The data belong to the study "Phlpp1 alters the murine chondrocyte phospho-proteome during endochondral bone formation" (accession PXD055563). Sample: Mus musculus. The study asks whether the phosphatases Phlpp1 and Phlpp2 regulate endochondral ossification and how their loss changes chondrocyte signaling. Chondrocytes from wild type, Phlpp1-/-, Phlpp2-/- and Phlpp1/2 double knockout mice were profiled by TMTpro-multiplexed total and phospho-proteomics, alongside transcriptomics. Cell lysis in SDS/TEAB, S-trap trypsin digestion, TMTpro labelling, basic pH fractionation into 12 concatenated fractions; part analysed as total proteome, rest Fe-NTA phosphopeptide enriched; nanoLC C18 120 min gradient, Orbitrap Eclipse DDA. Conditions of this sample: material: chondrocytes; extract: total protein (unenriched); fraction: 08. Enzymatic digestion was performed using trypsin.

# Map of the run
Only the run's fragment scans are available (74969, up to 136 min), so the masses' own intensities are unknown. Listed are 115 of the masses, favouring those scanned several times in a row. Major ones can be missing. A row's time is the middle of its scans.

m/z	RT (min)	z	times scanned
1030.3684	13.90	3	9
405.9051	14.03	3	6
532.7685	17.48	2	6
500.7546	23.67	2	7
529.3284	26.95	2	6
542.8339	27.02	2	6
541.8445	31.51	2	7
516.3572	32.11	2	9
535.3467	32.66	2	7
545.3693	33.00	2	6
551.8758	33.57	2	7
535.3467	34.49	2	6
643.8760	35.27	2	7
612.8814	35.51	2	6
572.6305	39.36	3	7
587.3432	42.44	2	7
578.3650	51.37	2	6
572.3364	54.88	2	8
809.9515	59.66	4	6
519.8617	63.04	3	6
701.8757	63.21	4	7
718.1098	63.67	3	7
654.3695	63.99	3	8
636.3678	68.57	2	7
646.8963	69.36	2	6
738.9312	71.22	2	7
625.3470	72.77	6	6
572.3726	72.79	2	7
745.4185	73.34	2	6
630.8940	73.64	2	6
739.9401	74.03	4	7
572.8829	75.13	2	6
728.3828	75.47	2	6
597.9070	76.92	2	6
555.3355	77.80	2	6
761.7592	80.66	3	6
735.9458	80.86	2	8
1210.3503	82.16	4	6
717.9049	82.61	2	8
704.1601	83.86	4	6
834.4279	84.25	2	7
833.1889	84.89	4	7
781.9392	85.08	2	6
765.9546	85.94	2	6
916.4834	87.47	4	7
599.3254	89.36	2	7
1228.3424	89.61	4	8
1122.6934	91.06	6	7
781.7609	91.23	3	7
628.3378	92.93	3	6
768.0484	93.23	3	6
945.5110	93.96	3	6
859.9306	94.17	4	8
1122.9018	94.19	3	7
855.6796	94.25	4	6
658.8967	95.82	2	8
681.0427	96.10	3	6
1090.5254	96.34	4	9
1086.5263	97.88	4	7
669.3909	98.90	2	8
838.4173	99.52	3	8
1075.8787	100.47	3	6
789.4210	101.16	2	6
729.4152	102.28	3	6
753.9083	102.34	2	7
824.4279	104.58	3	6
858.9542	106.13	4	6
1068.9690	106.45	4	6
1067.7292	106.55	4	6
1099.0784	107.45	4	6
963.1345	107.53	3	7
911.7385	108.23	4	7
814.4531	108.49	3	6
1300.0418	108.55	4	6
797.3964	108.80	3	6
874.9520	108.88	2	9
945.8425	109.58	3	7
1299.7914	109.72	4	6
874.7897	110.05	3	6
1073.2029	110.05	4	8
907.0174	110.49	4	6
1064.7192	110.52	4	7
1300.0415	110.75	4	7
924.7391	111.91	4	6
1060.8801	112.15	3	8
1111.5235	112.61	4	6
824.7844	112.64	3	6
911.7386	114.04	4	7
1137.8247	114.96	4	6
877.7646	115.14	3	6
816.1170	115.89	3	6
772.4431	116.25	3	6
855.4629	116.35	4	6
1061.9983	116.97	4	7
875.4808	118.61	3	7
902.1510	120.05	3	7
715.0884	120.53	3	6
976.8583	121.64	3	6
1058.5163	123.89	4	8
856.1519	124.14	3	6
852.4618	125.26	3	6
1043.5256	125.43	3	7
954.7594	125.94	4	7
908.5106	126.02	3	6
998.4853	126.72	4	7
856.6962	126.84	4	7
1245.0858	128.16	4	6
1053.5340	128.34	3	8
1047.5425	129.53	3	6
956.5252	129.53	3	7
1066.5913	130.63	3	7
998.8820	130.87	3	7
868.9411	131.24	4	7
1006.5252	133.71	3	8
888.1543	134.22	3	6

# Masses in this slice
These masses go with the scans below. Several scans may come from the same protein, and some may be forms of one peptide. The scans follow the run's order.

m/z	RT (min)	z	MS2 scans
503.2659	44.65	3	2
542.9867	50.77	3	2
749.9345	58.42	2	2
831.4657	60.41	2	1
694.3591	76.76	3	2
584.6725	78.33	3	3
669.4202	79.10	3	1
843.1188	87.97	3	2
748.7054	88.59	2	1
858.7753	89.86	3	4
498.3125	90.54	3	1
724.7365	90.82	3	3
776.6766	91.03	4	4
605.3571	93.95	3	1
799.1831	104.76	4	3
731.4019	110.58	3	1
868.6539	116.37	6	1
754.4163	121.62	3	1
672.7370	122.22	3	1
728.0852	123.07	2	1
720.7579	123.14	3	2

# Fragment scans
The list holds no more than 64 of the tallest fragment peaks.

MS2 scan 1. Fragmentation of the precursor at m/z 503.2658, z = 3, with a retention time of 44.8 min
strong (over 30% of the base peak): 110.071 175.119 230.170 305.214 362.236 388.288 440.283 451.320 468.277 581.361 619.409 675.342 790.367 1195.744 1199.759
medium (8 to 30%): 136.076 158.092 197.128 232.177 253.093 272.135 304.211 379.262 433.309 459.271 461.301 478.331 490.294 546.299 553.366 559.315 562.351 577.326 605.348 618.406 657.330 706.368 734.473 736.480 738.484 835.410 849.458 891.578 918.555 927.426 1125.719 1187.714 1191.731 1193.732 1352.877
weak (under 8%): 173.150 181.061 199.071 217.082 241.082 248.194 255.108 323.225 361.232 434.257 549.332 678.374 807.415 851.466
Best candidate: (tmtpro)-YLHDESGLNR [secure, 99%]
Assignments: 110.07 -> immonium H, 468.28 -> b1, 305.21 -> cleaved tag, 581.36 -> b2, 790.37 -> y7, 175.12 -> y1, 440.28 -> a1, 675.34 -> y6, 546.30 -> y5, 927.43 -> y8, 136.08 -> immonium Y, 459.27 -> y4, 158.09 -> y1-NH3, 272.14 -> y2-NH3, 553.37 -> a2, 657.33 -> y6-H2O

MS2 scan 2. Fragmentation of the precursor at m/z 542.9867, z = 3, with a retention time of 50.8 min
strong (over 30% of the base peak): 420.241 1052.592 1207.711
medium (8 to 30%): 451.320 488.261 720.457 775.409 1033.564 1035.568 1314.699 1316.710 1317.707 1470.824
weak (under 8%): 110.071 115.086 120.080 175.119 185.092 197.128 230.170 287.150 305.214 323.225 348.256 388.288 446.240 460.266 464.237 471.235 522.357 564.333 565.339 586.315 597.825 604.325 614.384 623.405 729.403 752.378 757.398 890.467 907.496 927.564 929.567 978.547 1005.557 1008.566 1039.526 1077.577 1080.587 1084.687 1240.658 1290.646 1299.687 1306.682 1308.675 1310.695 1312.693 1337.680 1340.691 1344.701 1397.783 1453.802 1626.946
Best candidate: (tmtpro)-DPSFRPTAK(tmtpro) [secure, 99%]
Assignments: 1207.71 -> y8, 420.24 -> b1, 451.32 -> y1, 720.46 -> y4, 488.26 -> internal-PSFR, 305.21 -> cleaved tag, 120.08 -> immonium F, 604.33 -> b3, 1626.95 -> precursor, 522.36 -> y2, 623.41 -> y3, 586.32 -> b3-H2O, 890.47 -> b5-NH3, 907.50 -> b5

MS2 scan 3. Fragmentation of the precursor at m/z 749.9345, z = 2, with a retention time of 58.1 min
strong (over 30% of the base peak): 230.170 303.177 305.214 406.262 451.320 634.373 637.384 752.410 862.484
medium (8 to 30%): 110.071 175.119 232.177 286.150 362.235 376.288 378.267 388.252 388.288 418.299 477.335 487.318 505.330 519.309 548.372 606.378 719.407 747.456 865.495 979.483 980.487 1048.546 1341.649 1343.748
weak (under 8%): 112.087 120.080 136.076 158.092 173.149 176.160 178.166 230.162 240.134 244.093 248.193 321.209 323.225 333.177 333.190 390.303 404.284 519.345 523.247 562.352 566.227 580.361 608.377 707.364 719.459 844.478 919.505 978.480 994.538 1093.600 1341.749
Best candidate: (tmtpro)-TVEIN(deam)GEK(tmtpro) [secure, 99%]
Assignments: 634.37 -> b3, 637.38 -> y3, 406.26 -> b1, 305.21 -> cleaved tag, 752.41 -> y4, 862.48 -> b5, 451.32 -> y1, 747.46 -> b4, 505.33 -> b2, 378.27 -> a1, 606.38 -> a3, 865.50 -> y5, 487.32 -> b2-H2O, 477.34 -> a2, 1048.55 -> b7, 580.36 -> y2, 719.46 -> a4, 994.54 -> y6, 919.51 -> b6, 1093.60 -> y7, 844.48 -> b5-H2O, 562.35 -> y2-H2O

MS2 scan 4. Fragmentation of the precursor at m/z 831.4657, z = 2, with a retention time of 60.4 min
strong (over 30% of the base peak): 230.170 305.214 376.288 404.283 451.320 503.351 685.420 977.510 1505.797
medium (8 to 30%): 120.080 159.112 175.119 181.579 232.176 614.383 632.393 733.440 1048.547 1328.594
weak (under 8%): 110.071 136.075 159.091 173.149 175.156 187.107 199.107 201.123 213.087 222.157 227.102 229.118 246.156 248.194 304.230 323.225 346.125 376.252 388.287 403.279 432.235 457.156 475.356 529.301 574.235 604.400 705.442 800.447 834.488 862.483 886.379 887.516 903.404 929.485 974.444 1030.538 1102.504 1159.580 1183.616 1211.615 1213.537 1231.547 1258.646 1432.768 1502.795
Best candidate: (tmtpro)-VVETEDAYK(tmtpro) [secure, 99%]
Assignments: 404.28 -> b1, 376.29 -> a1, 305.21 -> cleaved tag, 977.51 -> b6, 451.32 -> y1, 503.35 -> b2, 685.42 -> y3, 632.39 -> b3, 614.38 -> y2, 1048.55 -> b7, 733.44 -> b4, 862.48 -> b5, 1030.54 -> y6, 136.08 -> immonium Y, 1258.65 -> y8, 346.13 -> internal-TED, 1211.62 -> b8, 1159.58 -> y7, 475.36 -> a2, 929.49 -> y5, 800.45 -> y4, 604.40 -> a3, 229.12 -> internal-VE, 834.49 -> a5, 201.12 -> internal-VE-CO, 705.44 -> a4, 1183.62 -> a8

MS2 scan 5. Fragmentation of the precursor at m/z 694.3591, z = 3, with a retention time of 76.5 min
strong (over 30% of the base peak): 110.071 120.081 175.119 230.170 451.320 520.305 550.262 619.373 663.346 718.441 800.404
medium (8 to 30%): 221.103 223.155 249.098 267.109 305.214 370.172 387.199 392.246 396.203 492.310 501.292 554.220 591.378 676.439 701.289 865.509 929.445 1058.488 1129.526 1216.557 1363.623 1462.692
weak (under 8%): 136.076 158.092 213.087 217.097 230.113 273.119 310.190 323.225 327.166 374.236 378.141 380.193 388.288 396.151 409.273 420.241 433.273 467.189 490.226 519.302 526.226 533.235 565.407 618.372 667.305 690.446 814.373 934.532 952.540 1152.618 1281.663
Best candidate: (tmtpro)-SQVVFSAEEHIYPDR [secure, 99%]
Assignments: 520.31 -> b2, 619.37 -> b3, 175.12 -> y1, 718.44 -> b4, 110.07 -> immonium H, 550.26 -> y4, 120.08 -> immonium F, 663.35 -> y5, 800.40 -> y6, 387.20 -> y3, 305.21 -> cleaved tag, 1363.62 -> y11, 591.38 -> a3, 392.25 -> b1, 1216.56 -> y10, 370.17 -> y3-NH3, 929.45 -> y7, 267.11 -> internal-EH, 1129.53 -> y9, 1058.49 -> y8, 492.31 -> a2, 1462.69 -> y12, 865.51 -> b5, 249.10 -> internal-EH-H2O, 136.08 -> immonium Y, 273.12 -> y2-NH3, 690.45 -> a4, 396.15 -> internal-EEH, 533.24 -> y4-NH3, 378.14 -> internal-EEH-H2O, 1281.66 -> b9, 380.19 -> internal-EHI, 158.09 -> y1-NH3, 213.09 -> internal-PD, 467.19 -> internal-AEEH, 1152.62 -> b8, 952.54 -> b6, 934.53 -> b6-H2O

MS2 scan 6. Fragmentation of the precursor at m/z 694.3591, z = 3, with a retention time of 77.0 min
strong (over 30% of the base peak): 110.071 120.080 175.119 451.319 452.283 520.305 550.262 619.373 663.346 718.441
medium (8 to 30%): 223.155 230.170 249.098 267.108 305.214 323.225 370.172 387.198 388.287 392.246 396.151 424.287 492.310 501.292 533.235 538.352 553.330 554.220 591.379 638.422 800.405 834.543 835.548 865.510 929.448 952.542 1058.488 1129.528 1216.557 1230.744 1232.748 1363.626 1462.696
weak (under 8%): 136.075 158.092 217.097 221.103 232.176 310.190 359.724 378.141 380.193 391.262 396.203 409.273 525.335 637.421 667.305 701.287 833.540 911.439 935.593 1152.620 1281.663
The same precursor as scan 5. Shared peaks include that scan's y5, y6, y7, y8, y9, y10, y11 and y12.
Best candidate: (tmtpro)-SQVVFSAEEHIYPDR [secure, 99%]
Assignments: 619.37 -> b3, 520.31 -> b2, 718.44 -> b4, 175.12 -> y1, 550.26 -> y4, 110.07 -> immonium H, 120.08 -> immonium F, 663.35 -> y5, 387.20 -> y3, 800.41 -> y6, 305.21 -> cleaved tag, 1363.63 -> y11, 1216.56 -> y10, 392.25 -> b1, 591.38 -> a3, 929.45 -> y7, 1058.49 -> y8, 370.17 -> y3-NH3, 865.51 -> b5, 1462.70 -> y12, 533.24 -> y4-NH3, 267.11 -> internal-EH, 952.54 -> b6, 1129.53 -> y9, 396.15 -> internal-EEH, 492.31 -> a2, 249.10 -> internal-EH-H2O, 380.19 -> internal-EHI, 1152.62 -> b8, 1281.66 -> b9, 136.08 -> immonium Y, 911.44 -> y7-H2O, 158.09 -> y1-NH3, 378.14 -> internal-EEH-H2O

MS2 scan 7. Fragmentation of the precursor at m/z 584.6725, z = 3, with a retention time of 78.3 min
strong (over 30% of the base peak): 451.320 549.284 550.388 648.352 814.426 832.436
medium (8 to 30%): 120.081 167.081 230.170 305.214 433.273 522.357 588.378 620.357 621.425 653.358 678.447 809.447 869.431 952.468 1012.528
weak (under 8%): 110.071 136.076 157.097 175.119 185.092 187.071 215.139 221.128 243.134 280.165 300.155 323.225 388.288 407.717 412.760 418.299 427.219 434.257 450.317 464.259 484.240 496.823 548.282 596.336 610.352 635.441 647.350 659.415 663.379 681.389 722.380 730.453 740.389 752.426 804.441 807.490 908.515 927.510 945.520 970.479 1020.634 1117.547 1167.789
Best candidate: (tmtpro)-EDVPSLEGAVK(tmtpro) [secure, 99%]
Assignments: 648.35 -> b3, 451.32 -> y1, 549.28 -> b2, 814.43 -> b5-H2O, 832.44 -> b5, 550.39 -> y2, 678.45 -> y4, 167.08 -> internal-PS-H2O, 305.21 -> cleaved tag, 620.36 -> a3, 621.43 -> y3, 807.49 -> y5, 945.52 -> b6, 185.09 -> internal-PS, 434.26 -> b1, 427.22 -> internal-PSLE, 243.13 -> internal-LE, 804.44 -> a5, 927.51 -> b6-H2O, 157.10 -> internal-PS-CO, 484.24 -> internal-PSLEG, 187.07 -> internal-EG, 300.16 -> internal-LEG, 215.14 -> internal-LE-CO

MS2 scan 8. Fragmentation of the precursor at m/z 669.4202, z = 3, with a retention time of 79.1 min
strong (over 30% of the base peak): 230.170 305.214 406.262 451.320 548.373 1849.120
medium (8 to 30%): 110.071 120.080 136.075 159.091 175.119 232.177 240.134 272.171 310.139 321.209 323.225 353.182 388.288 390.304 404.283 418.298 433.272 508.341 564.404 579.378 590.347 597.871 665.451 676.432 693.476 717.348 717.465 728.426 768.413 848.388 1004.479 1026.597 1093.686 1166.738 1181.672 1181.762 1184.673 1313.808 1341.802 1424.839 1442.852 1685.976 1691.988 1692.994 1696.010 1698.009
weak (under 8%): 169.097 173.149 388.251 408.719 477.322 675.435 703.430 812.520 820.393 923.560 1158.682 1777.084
Best candidate: (tmtpro)-LK(tmtpro)ENTFTIK(tmtpro) [secure, 99%]
Assignments: 451.32 -> y1, 305.21 -> cleaved tag, 418.30 -> b1, 120.08 -> immonium F, 564.40 -> y2, 390.30 -> a1, 1341.80 -> b6, 665.45 -> y3, 1442.85 -> b7, 597.87 -> b5^2+, 1093.69 -> b4, 1313.81 -> a6, 1424.84 -> b7-H2O, 812.52 -> y4

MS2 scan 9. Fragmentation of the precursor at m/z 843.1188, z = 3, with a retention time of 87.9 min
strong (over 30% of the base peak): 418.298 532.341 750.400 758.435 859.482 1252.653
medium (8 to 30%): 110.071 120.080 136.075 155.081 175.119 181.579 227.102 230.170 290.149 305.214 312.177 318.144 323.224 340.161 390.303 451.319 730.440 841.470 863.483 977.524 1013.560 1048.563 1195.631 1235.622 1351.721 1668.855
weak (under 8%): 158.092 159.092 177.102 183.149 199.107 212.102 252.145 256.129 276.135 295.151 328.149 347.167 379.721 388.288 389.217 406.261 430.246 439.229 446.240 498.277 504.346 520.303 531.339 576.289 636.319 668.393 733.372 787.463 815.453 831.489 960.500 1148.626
Best candidate: (tmtpro)-INPETPGYVGFANLPNQVHR [secure, 99%]
Assignments: 532.34 -> b2, 750.40 -> y6, 859.48 -> b5, 418.30 -> b1, 1252.65 -> y11, 758.44 -> b4, 136.08 -> immonium Y, 175.12 -> y1, 977.52 -> y8, 155.08 -> internal-PG, 1048.56 -> y9, 318.14 -> internal-PGY, 120.08 -> immonium F, 110.07 -> immonium H, 841.47 -> b5-H2O, 1351.72 -> y12, 305.21 -> cleaved tag, 1013.56 -> b7, 390.30 -> a1, 863.48 -> y7, 340.16 -> internal-PNQ, 1235.62 -> y11-NH3, 312.18 -> y2, 1668.86 -> y15, 1195.63 -> y10, 730.44 -> a4, 227.10 -> internal-PE, 439.23 -> internal-NLPN, 733.37 -> y6-NH3, 212.10 -> internal-NP, 328.15 -> internal-PET, 831.49 -> a5, 199.11 -> internal-TP, 446.24 -> internal-FANL, 158.09 -> y1-NH3, 276.14 -> internal-GFA, 636.32 -> y5-NH3, 960.50 -> y8-NH3, 295.15 -> y2-NH3, 504.35 -> a2, 256.13 -> internal-TPG, 576.29 -> internal-PNQVH

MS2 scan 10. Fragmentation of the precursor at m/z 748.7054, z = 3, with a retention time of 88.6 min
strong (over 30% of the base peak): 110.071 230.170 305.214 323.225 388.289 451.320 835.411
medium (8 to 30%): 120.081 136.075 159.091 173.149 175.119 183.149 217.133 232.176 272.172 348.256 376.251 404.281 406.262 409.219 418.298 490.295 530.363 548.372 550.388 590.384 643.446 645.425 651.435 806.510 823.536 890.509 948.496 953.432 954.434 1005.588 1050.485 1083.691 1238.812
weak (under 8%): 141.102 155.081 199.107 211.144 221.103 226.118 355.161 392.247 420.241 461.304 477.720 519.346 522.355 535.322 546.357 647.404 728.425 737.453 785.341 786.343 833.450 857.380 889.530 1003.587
Best candidate: (tmtpro)-ANTEDLPFPPASSSDSFR selected as M+2 [secure, 99%]
Assignments: 305.21 -> cleaved tag, 835.41 -> b5, 120.08 -> immonium F, 175.12 -> y1, 376.25 -> b1, 954.43 -> y9 isotope, 1050.49 -> y10, 948.50 -> b6, 409.22 -> y3, 953.43 -> y9, 490.30 -> b2, 348.26 -> a1, 786.34 -> y7 isotope, 785.34 -> y7

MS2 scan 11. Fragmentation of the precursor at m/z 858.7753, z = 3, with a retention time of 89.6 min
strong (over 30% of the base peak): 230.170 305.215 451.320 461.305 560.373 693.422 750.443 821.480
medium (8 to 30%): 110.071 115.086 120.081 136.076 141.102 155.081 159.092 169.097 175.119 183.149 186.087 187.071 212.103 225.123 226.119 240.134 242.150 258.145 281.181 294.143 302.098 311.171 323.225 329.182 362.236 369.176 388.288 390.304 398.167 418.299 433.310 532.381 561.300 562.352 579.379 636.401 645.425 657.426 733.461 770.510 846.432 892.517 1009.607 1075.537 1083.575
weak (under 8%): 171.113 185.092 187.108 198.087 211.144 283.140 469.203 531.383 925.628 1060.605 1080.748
Best candidate: IQSLGLGEDWSVDGGPAAAGGGQK(tmtpro) [probable, 90%]
Assignments: 451.32 -> y1, 750.44 -> y5, 821.48 -> y6, 305.22 -> cleaved tag, 693.42 -> y4, 636.40 -> y3, 311.17 -> b3-H2O, 242.15 -> b2, 240.13 -> internal-PAA, 892.52 -> y7, 159.09 -> immonium W, 329.18 -> b3, 579.38 -> y2, 258.15 -> internal-SLG, 226.12 -> internal-GPA, 433.31 -> y1-H2O, 302.10 -> internal-GED, 562.35 -> y2-NH3, 186.09 -> internal-AGG, 225.12 -> b2-NH3, 212.10 -> internal-GGP, 283.14 -> internal-GGPA, 1060.61 -> y9

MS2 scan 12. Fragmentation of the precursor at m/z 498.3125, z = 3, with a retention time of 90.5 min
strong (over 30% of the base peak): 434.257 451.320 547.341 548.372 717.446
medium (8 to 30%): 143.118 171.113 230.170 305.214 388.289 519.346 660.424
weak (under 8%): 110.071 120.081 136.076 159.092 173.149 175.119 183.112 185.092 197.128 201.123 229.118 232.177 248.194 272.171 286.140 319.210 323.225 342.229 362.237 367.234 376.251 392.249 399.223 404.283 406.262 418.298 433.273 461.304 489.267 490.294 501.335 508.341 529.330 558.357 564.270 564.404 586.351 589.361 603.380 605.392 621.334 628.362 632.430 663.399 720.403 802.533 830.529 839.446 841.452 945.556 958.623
Best candidate: (tmtpro)-EILGLDPK(tmtpro) [secure, 99%]
Assignments: 548.37 -> y2, 451.32 -> y1, 434.26 -> b1, 547.34 -> b2, 717.45 -> b4, 660.42 -> b3, 305.21 -> cleaved tag, 143.12 -> internal-LG-CO, 519.35 -> a2, 171.11 -> internal-LG, 406.26 -> a1, 945.56 -> b6, 663.40 -> y3, 632.43 -> a3, 286.14 -> internal-GLD, 529.33 -> b2-H2O, 229.12 -> internal-LD, 830.53 -> b5, 802.53 -> a5, 399.22 -> internal-LGLD, 201.12 -> internal-LD-CO

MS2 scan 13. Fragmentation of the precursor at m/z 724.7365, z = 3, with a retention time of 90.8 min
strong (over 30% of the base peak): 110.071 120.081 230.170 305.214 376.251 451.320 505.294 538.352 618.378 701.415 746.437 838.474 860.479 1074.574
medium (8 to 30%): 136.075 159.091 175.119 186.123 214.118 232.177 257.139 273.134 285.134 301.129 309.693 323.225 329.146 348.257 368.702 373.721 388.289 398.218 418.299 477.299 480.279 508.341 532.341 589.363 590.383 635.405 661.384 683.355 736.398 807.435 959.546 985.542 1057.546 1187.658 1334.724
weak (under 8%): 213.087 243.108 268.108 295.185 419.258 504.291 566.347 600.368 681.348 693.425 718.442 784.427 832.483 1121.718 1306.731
Best candidate: (tmtpro)-AELQNVDLFHYSK(tmtpro) [secure, 99%]
Assignments: 505.29 -> b2, 110.07 -> immonium H, 538.35 -> y2, 701.42 -> y3, 1074.57 -> b7, 618.38 -> b3, 860.48 -> b5, 451.32 -> y1, 746.44 -> b4, 838.47 -> y4, 305.21 -> cleaved tag, 120.08 -> immonium F, 376.25 -> b1, 273.13 -> internal-HY-CO, 285.13 -> internal-FH, 1187.66 -> b8, 301.13 -> internal-HY, 136.08 -> immonium Y, 959.55 -> b6, 1057.55 -> b7-NH3, 985.54 -> y5, 590.38 -> a3, 736.40 -> b10^2+, 477.30 -> a2, 214.12 -> internal-NV, 1334.72 -> b9, 329.15 -> internal-NVD, 257.14 -> internal-FH-CO, 348.26 -> a1, 398.22 -> internal-LFH, 186.12 -> internal-NV-CO, 600.37 -> b3-H2O, 718.44 -> a4, 832.48 -> a5, 243.11 -> internal-QN, 1306.73 -> a9

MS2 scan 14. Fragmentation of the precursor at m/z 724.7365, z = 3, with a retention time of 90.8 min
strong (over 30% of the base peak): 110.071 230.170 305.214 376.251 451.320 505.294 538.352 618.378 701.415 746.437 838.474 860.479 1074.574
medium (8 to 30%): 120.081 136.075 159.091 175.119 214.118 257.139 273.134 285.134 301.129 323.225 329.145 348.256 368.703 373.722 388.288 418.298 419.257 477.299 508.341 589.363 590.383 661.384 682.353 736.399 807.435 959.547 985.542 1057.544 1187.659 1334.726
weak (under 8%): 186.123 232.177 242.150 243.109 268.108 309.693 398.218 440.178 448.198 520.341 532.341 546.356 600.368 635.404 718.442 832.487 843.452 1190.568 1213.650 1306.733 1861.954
The same precursor as scan 13 and at about the same time. Recurring here: that scan's b8, b9, b10^2+, y1, y2, y3, y4 and y5.
Best candidate: (tmtpro)-AELQNVDLFHYSK(tmtpro) [secure, 99%]
Assignments: 505.29 -> b2, 1074.57 -> b7, 701.42 -> y3, 538.35 -> y2, 110.07 -> immonium H, 618.38 -> b3, 746.44 -> b4, 860.48 -> b5, 451.32 -> y1, 838.47 -> y4, 376.25 -> b1, 305.21 -> cleaved tag, 120.08 -> immonium F, 1187.66 -> b8, 959.55 -> b6, 285.13 -> internal-FH, 273.13 -> internal-HY-CO, 301.13 -> internal-HY, 985.54 -> y5, 136.08 -> immonium Y, 1057.54 -> b7-NH3, 1334.73 -> b9, 590.38 -> a3, 736.40 -> b10^2+, 329.15 -> internal-NVD, 257.14 -> internal-FH-CO, 348.26 -> a1, 477.30 -> a2, 214.12 -> internal-NV, 832.49 -> a5, 398.22 -> internal-LFH, 186.12 -> internal-NV-CO, 1306.73 -> a9, 1213.65 -> y7, 448.20 -> internal-FHY, 243.11 -> internal-QN, 718.44 -> a4, 843.45 -> b5-NH3, 520.34 -> y2-H2O, 242.15 -> internal-LQ, 600.37 -> b3-H2O

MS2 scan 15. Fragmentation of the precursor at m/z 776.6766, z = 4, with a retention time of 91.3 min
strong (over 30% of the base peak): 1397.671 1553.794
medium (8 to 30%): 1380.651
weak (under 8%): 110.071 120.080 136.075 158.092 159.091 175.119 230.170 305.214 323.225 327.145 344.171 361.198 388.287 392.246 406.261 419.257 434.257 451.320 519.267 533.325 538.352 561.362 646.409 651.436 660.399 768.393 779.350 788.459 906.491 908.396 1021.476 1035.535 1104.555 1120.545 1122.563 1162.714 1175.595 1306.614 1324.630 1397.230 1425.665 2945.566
Best candidate: no peptide assigned
Several fragments fit a peptide of similar m/z: (tmtpro)-EVLEMESAWR, charge 2, m/z 777.40; its peaks: 175.12 -> y1, 361.20 -> y2, 519.27 -> y4, 533.33 -> b2, 646.41 -> b3, 779.35 -> y6, 906.49 -> b5, 908.40 -> y7, 1021.48 -> y8, 1035.54 -> b6, 1120.55 -> y9, 1122.56 -> b7

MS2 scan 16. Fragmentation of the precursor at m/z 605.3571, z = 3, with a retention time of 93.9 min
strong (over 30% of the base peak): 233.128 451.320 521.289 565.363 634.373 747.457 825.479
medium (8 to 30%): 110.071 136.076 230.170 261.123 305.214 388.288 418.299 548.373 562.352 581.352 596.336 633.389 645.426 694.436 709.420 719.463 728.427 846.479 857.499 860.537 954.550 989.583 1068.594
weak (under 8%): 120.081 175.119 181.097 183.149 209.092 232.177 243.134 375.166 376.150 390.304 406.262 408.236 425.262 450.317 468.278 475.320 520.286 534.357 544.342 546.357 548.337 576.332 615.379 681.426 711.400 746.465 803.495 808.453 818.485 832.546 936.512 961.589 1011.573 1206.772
Best candidate: (tmtpro)-LGSALGGPYLGVHLR [secure, 99%]
Assignments: 633.39 -> b4, 581.35 -> y5, 305.21 -> cleaved tag, 136.08 -> immonium Y, 694.44 -> y6, 110.07 -> immonium H, 1068.59 -> y10, 562.35 -> b3, 857.50 -> y7, 954.55 -> y8, 418.30 -> b1, 544.34 -> b3-H2O, 803.50 -> b6, 175.12 -> y1, 1011.57 -> y9, 475.32 -> b2, 425.26 -> y3, 615.38 -> b4-H2O, 390.30 -> a1, 408.24 -> y3-NH3, 534.36 -> a3
Likely interfering peptide: (tmtpro)-TDLLLEPYNK(tmtpro), charge 3, m/z 605.36; its peaks: 451.32 -> y1, 521.29 -> b2, 565.36 -> y2, 634.37 -> b3, 728.43 -> y3, 747.46 -> b4, 825.48 -> y4, 860.54 -> b5, 989.58 -> b6

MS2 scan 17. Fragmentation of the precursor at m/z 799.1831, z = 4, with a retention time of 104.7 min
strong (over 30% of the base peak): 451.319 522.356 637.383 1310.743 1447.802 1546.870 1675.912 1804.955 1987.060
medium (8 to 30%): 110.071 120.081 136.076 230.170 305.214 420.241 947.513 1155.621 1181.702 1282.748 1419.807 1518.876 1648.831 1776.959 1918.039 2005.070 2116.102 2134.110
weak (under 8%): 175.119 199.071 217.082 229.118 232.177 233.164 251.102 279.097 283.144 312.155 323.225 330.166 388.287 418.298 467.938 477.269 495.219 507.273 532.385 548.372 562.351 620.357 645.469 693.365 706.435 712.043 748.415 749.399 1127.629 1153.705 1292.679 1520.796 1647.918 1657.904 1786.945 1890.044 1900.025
Best candidate: (tmtpro)-DSIEK(tmtpro)EHVEEISELFYDAK(tmtpro) [secure, 99%]
Assignments: 1804.96 -> b10, 1310.74 -> b6, 1447.80 -> b7, 1675.91 -> b9, 637.38 -> y3, 522.36 -> y2, 1546.87 -> b8, 1987.06 -> b12-H2O, 451.32 -> y1, 1419.81 -> a7, 1918.04 -> b11, 1181.70 -> b5, 110.07 -> immonium H, 2116.10 -> b13-H2O, 136.08 -> immonium Y, 120.08 -> immonium F, 1776.96 -> a10, 1518.88 -> a8, 1282.75 -> a6, 420.24 -> b1, 305.21 -> cleaved tag, 2005.07 -> b12, 947.51 -> y5, 2134.11 -> b13, 620.36 -> b3, 749.40 -> b4, 1890.04 -> a11, 1647.92 -> a9, 507.27 -> b2, 1786.95 -> b10-H2O, 562.35 -> internal-EK(tmtpro), 279.10 -> internal-YD, 1153.71 -> a5, 712.04 -> b13^3+, 217.08 -> internal-SE, 330.17 -> internal-SIE, 1657.90 -> b9-H2O, 251.10 -> internal-YD-CO, 1900.03 -> b11-H2O, 229.12 -> internal-VE, 495.22 -> internal-EHVE, 312.16 -> internal-SIE-H2O, 199.07 -> internal-SE-H2O

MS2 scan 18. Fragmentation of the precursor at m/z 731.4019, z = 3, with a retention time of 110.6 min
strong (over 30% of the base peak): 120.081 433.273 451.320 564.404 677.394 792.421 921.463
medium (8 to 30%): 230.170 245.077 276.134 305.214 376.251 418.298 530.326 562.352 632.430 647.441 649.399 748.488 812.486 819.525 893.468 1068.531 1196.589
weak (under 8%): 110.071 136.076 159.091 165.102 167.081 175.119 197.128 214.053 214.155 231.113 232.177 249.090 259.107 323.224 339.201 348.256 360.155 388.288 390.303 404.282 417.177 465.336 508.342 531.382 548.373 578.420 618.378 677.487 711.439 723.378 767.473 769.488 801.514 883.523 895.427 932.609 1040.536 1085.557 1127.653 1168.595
Best candidate: (tmtpro)-AGPFDEFQIATM(ox)LK(tmtpro) [secure, 99%]
Assignments: 921.46 -> b6, 451.32 -> y1, 792.42 -> b5, 120.08 -> immonium F, 564.40 -> y2, 433.27 -> b2, 677.39 -> b4, 1068.53 -> b7, 376.25 -> b1, 1196.59 -> b8, 305.21 -> cleaved tag, 748.49 -> y4-CH4SO, 819.53 -> y5-CH4SO, 276.13 -> internal-FQ, 649.40 -> a4, 647.44 -> y3-CH4SO, 530.33 -> b3, 245.08 -> internal-DE, 812.49 -> y4, 893.47 -> a6, 1040.54 -> a7, 360.16 -> internal-PFD, 711.44 -> y3, 883.52 -> y5, 1168.60 -> a8, 348.26 -> a1, 932.61 -> y6-CH4SO, 249.09 -> internal-TM(ox), 417.18 -> internal-GPFD

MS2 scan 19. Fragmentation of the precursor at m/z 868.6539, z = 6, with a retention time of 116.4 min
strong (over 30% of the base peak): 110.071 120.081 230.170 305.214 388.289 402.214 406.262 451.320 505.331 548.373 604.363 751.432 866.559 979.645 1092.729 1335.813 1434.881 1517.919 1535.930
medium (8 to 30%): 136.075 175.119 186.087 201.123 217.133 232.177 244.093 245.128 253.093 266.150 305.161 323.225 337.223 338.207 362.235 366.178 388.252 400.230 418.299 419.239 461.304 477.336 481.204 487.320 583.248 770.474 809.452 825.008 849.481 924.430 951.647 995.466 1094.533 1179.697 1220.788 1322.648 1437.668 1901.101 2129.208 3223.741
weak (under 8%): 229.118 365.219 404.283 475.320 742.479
Best candidate: (tmtpro)-K(tmtpro)EIIQDVTLHDLDVANARPQGGQDILSMMGQLMK(tmtpro)PK(tmtpro) [probable, 90%]
Assignments: 1335.81 -> b6, 548.37 -> y2, 451.32 -> y1, 110.07 -> immonium H, 305.21 -> cleaved tag, 1535.93 -> b8, 1434.88 -> b7, 1517.92 -> b8-H2O, 866.56 -> b2, 979.65 -> b3, 1092.73 -> b4, 1901.10 -> b11, 2129.21 -> b13, 951.65 -> a3, 825.01 -> b9^2+, 481.20 -> internal-HDLD, 366.18 -> internal-LHD, 1220.79 -> b5, 583.25 -> internal-PQGGQD

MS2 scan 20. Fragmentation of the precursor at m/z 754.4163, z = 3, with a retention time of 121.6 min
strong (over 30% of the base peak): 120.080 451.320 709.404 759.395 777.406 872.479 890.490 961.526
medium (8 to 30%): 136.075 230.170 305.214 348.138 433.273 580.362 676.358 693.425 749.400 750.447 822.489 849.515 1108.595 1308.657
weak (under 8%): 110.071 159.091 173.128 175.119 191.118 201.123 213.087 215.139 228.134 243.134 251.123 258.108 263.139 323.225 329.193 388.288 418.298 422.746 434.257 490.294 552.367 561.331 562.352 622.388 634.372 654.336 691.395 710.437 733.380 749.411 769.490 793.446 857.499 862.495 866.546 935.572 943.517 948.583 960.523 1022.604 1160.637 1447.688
Best candidate: (tmtpro)-QGADTLAFMSLLEEK(tmtpro) [secure, 99%]
Assignments: 961.53 -> b7, 777.41 -> b5, 890.49 -> b6, 451.32 -> y1, 759.40 -> b5-H2O, 872.48 -> b6-H2O, 120.08 -> immonium F, 709.40 -> y3, 580.36 -> y2, 822.49 -> y4, 676.36 -> b4, 1108.60 -> b8, 305.21 -> cleaved tag, 1308.66 -> b10-H2O, 433.27 -> b1, 691.40 -> y3-H2O, 561.33 -> b3, 793.45 -> y11^2+, 1022.60 -> y6, 562.35 -> y2-H2O, 490.29 -> b2, 943.52 -> b7-H2O, 862.50 -> a6, 243.13 -> internal-LE, 749.41 -> a5, 201.12 -> internal-SL, 215.14 -> internal-TL, 935.57 -> y5, 173.13 -> internal-SL-CO
Likely interfering peptide: (tmtpro)-LGFAGVVQEISFGTTK(tmtpro), charge 3, m/z 754.77; its peaks: 552.37 -> y2, 622.39 -> b3, 693.43 -> b4, 710.44 -> y4, 750.45 -> b5, 849.52 -> b6, 857.50 -> y5, 948.58 -> b7

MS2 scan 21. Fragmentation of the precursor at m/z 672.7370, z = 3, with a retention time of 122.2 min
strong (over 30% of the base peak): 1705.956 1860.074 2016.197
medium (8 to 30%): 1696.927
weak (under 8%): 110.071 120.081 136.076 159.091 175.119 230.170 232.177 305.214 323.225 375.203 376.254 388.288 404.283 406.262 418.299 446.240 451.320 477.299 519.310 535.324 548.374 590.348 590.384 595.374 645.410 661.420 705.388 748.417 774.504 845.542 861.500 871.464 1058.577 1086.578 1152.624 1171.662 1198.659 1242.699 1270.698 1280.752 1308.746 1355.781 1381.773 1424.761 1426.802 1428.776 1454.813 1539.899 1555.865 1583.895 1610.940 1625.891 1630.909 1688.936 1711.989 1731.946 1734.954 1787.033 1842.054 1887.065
Best candidate: (tmtpro)-TALALAIAQELGSK(tmtpro) with a sodium ion in place of a proton (+21.982 Da) (unlocalised) [uncertain, 40%]
Assignments: 2016.20 -> precursor, 451.32 -> y1, 305.21 -> cleaved tag, 1242.70 -> y9, 661.42 -> b4, 1058.58 -> y7, 1355.78 -> y10, 406.26 -> b1, 590.38 -> b3, 1610.94 -> y13, 477.30 -> b2, 1308.75 -> b10, 1539.90 -> y12, 1280.75 -> a10, 1171.66 -> y8, 595.37 -> y3, 774.50 -> b5, 845.54 -> b6

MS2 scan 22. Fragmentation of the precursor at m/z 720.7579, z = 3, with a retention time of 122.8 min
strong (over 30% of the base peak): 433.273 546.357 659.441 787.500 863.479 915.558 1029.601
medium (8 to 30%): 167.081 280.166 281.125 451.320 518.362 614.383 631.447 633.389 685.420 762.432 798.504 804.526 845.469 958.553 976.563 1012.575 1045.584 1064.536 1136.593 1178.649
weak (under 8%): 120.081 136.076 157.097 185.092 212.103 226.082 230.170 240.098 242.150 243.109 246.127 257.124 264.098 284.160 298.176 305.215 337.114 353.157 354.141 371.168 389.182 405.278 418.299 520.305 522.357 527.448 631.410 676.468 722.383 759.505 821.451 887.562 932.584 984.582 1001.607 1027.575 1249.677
Best candidate: (tmtpro)-QSLETIC(cam)LLLAYK(tmtpro) [secure, 99%]
Assignments: 433.27 -> b1, 863.48 -> b5, 762.43 -> b4, 614.38 -> y2, 451.32 -> y1, 845.47 -> b5-H2O, 685.42 -> y3, 958.55 -> b6-H2O, 976.56 -> b6, 1136.59 -> b7, 633.39 -> b3, 798.50 -> y4, 520.31 -> b2, 305.22 -> cleaved tag, 136.08 -> immonium Y, 405.28 -> a1, 1249.68 -> b8
Likely interfering peptide: (tmtpro)-TAMNVNEIFMAIAK(tmtpro), charge 3, m/z 721.07; its peaks: 522.36 -> y2, 722.38 -> b4, 821.45 -> b5, 984.58 -> y6, 1064.54 -> b7

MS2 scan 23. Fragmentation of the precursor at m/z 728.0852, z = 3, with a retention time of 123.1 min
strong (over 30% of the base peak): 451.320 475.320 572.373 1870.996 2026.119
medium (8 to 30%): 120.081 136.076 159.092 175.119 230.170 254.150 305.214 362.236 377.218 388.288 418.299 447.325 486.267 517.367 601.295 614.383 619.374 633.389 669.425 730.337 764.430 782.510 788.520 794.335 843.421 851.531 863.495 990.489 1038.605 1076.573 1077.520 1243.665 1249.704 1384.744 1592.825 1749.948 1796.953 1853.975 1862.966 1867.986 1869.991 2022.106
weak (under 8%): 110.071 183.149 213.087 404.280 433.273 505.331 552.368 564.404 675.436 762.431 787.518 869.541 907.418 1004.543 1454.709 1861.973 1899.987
Best candidate: unidentified

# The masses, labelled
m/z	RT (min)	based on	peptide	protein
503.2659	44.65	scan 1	(tmtpro)-YLHDESGLNR	Septin2
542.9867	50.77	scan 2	(tmtpro)-DPSFRPTAK(tmtpro)	Stk26
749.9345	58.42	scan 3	(tmtpro)-TVEIN(deam)GEK(tmtpro)	Rab35 (or a close relative)
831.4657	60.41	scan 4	(tmtpro)-VVETEDAYK(tmtpro)	Rab35
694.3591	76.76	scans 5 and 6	(tmtpro)-SQVVFSAEEHIYPDR	Plod1
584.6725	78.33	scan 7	(tmtpro)-EDVPSLEGAVK(tmtpro)	Pofut2
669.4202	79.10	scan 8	(tmtpro)-LK(tmtpro)ENTFTIK(tmtpro)	Elp2
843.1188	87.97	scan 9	(tmtpro)-INPETPGYVGFANLPNQVHR	Septin2
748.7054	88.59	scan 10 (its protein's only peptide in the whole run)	(tmtpro)-ANTEDLPFPPASSSDSFR selected as M+2	Pisd (rests on one peptide)
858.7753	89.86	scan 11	IQSLGLGEDWSVDGGPAAAGGGQK(tmtpro)	Plod1
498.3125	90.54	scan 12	(tmtpro)-EILGLDPK(tmtpro)	Pofut2
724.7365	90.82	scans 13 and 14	(tmtpro)-AELQNVDLFHYSK(tmtpro)	Plod1
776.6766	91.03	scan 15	unknown	-
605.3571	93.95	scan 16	(tmtpro)-LGSALGGPYLGVHLR	Pofut2
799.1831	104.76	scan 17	(tmtpro)-DSIEK(tmtpro)EHVEEISELFYDAK(tmtpro)	Ruvbl1
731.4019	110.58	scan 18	(tmtpro)-AGPFDEFQIATM(ox)LK(tmtpro)	Stk26
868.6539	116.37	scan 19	(tmtpro)-K(tmtpro)EIIQDVTLHDLDVANARPQGGQDILSMMGQLMK(tmtpro)PK(tmtpro)	Ruvbl1
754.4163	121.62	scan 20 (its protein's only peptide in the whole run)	(tmtpro)-QGADTLAFMSLLEEK(tmtpro)	Mtx1 (rests on one peptide)
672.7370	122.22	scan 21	(tmtpro)-TALALAIAQELGSK(tmtpro) with a sodium ion in place of a proton (+21.982 Da); the site is not settled (only a guess)	Ruvbl1, if the peptide is right
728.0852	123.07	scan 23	unknown	-
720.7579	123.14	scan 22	(tmtpro)-QSLETIC(cam)LLLAYK(tmtpro)	Ppp1ca (or a close relative)

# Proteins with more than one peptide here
- Scans 1 and 9: 2 peptides of Septin-2 (Septin2, P42208). These scans cover residues 10-29 and 129-138 of its 361 residues.
- Scans 2 and 18: 2 peptides of Serine/threonine-protein kinase 26 (Stk26, Q99JT2). These scans cover residues 113-126 and 258-266 of its 416 residues.
- Scans 3 and 4: 2 peptides of Ras-related protein Rab-35 (Rab35, Q6PHN9). These scans cover residues 49-56 and 129-137 of its 201 residues. 1 of the peptides could also come from a close relative.
- Scans 5, 6, 11, 13 and 14: 3 peptides of Procollagen-lysine,2-oxoglutarate 5-dioxygenase 1 (Plod1, Q9R0E2). These scans cover residues 55-78, 123-137 and 465-477 of its 728 residues.
- Scans 7, 12 and 16: 3 peptides of GDP-fucose protein O-fucosyltransferase 2 (Pofut2, Q8VHI3). These scans cover residues 280-294, 304-314 and 398-405 of its 429 residues.
- Scans 17 and 19: 2 peptides of RuvB-like 1 (Ruvbl1, P60122). These scans cover residues 232-267 and 423-441 of its 456 residues. Scan 21 may belong here too.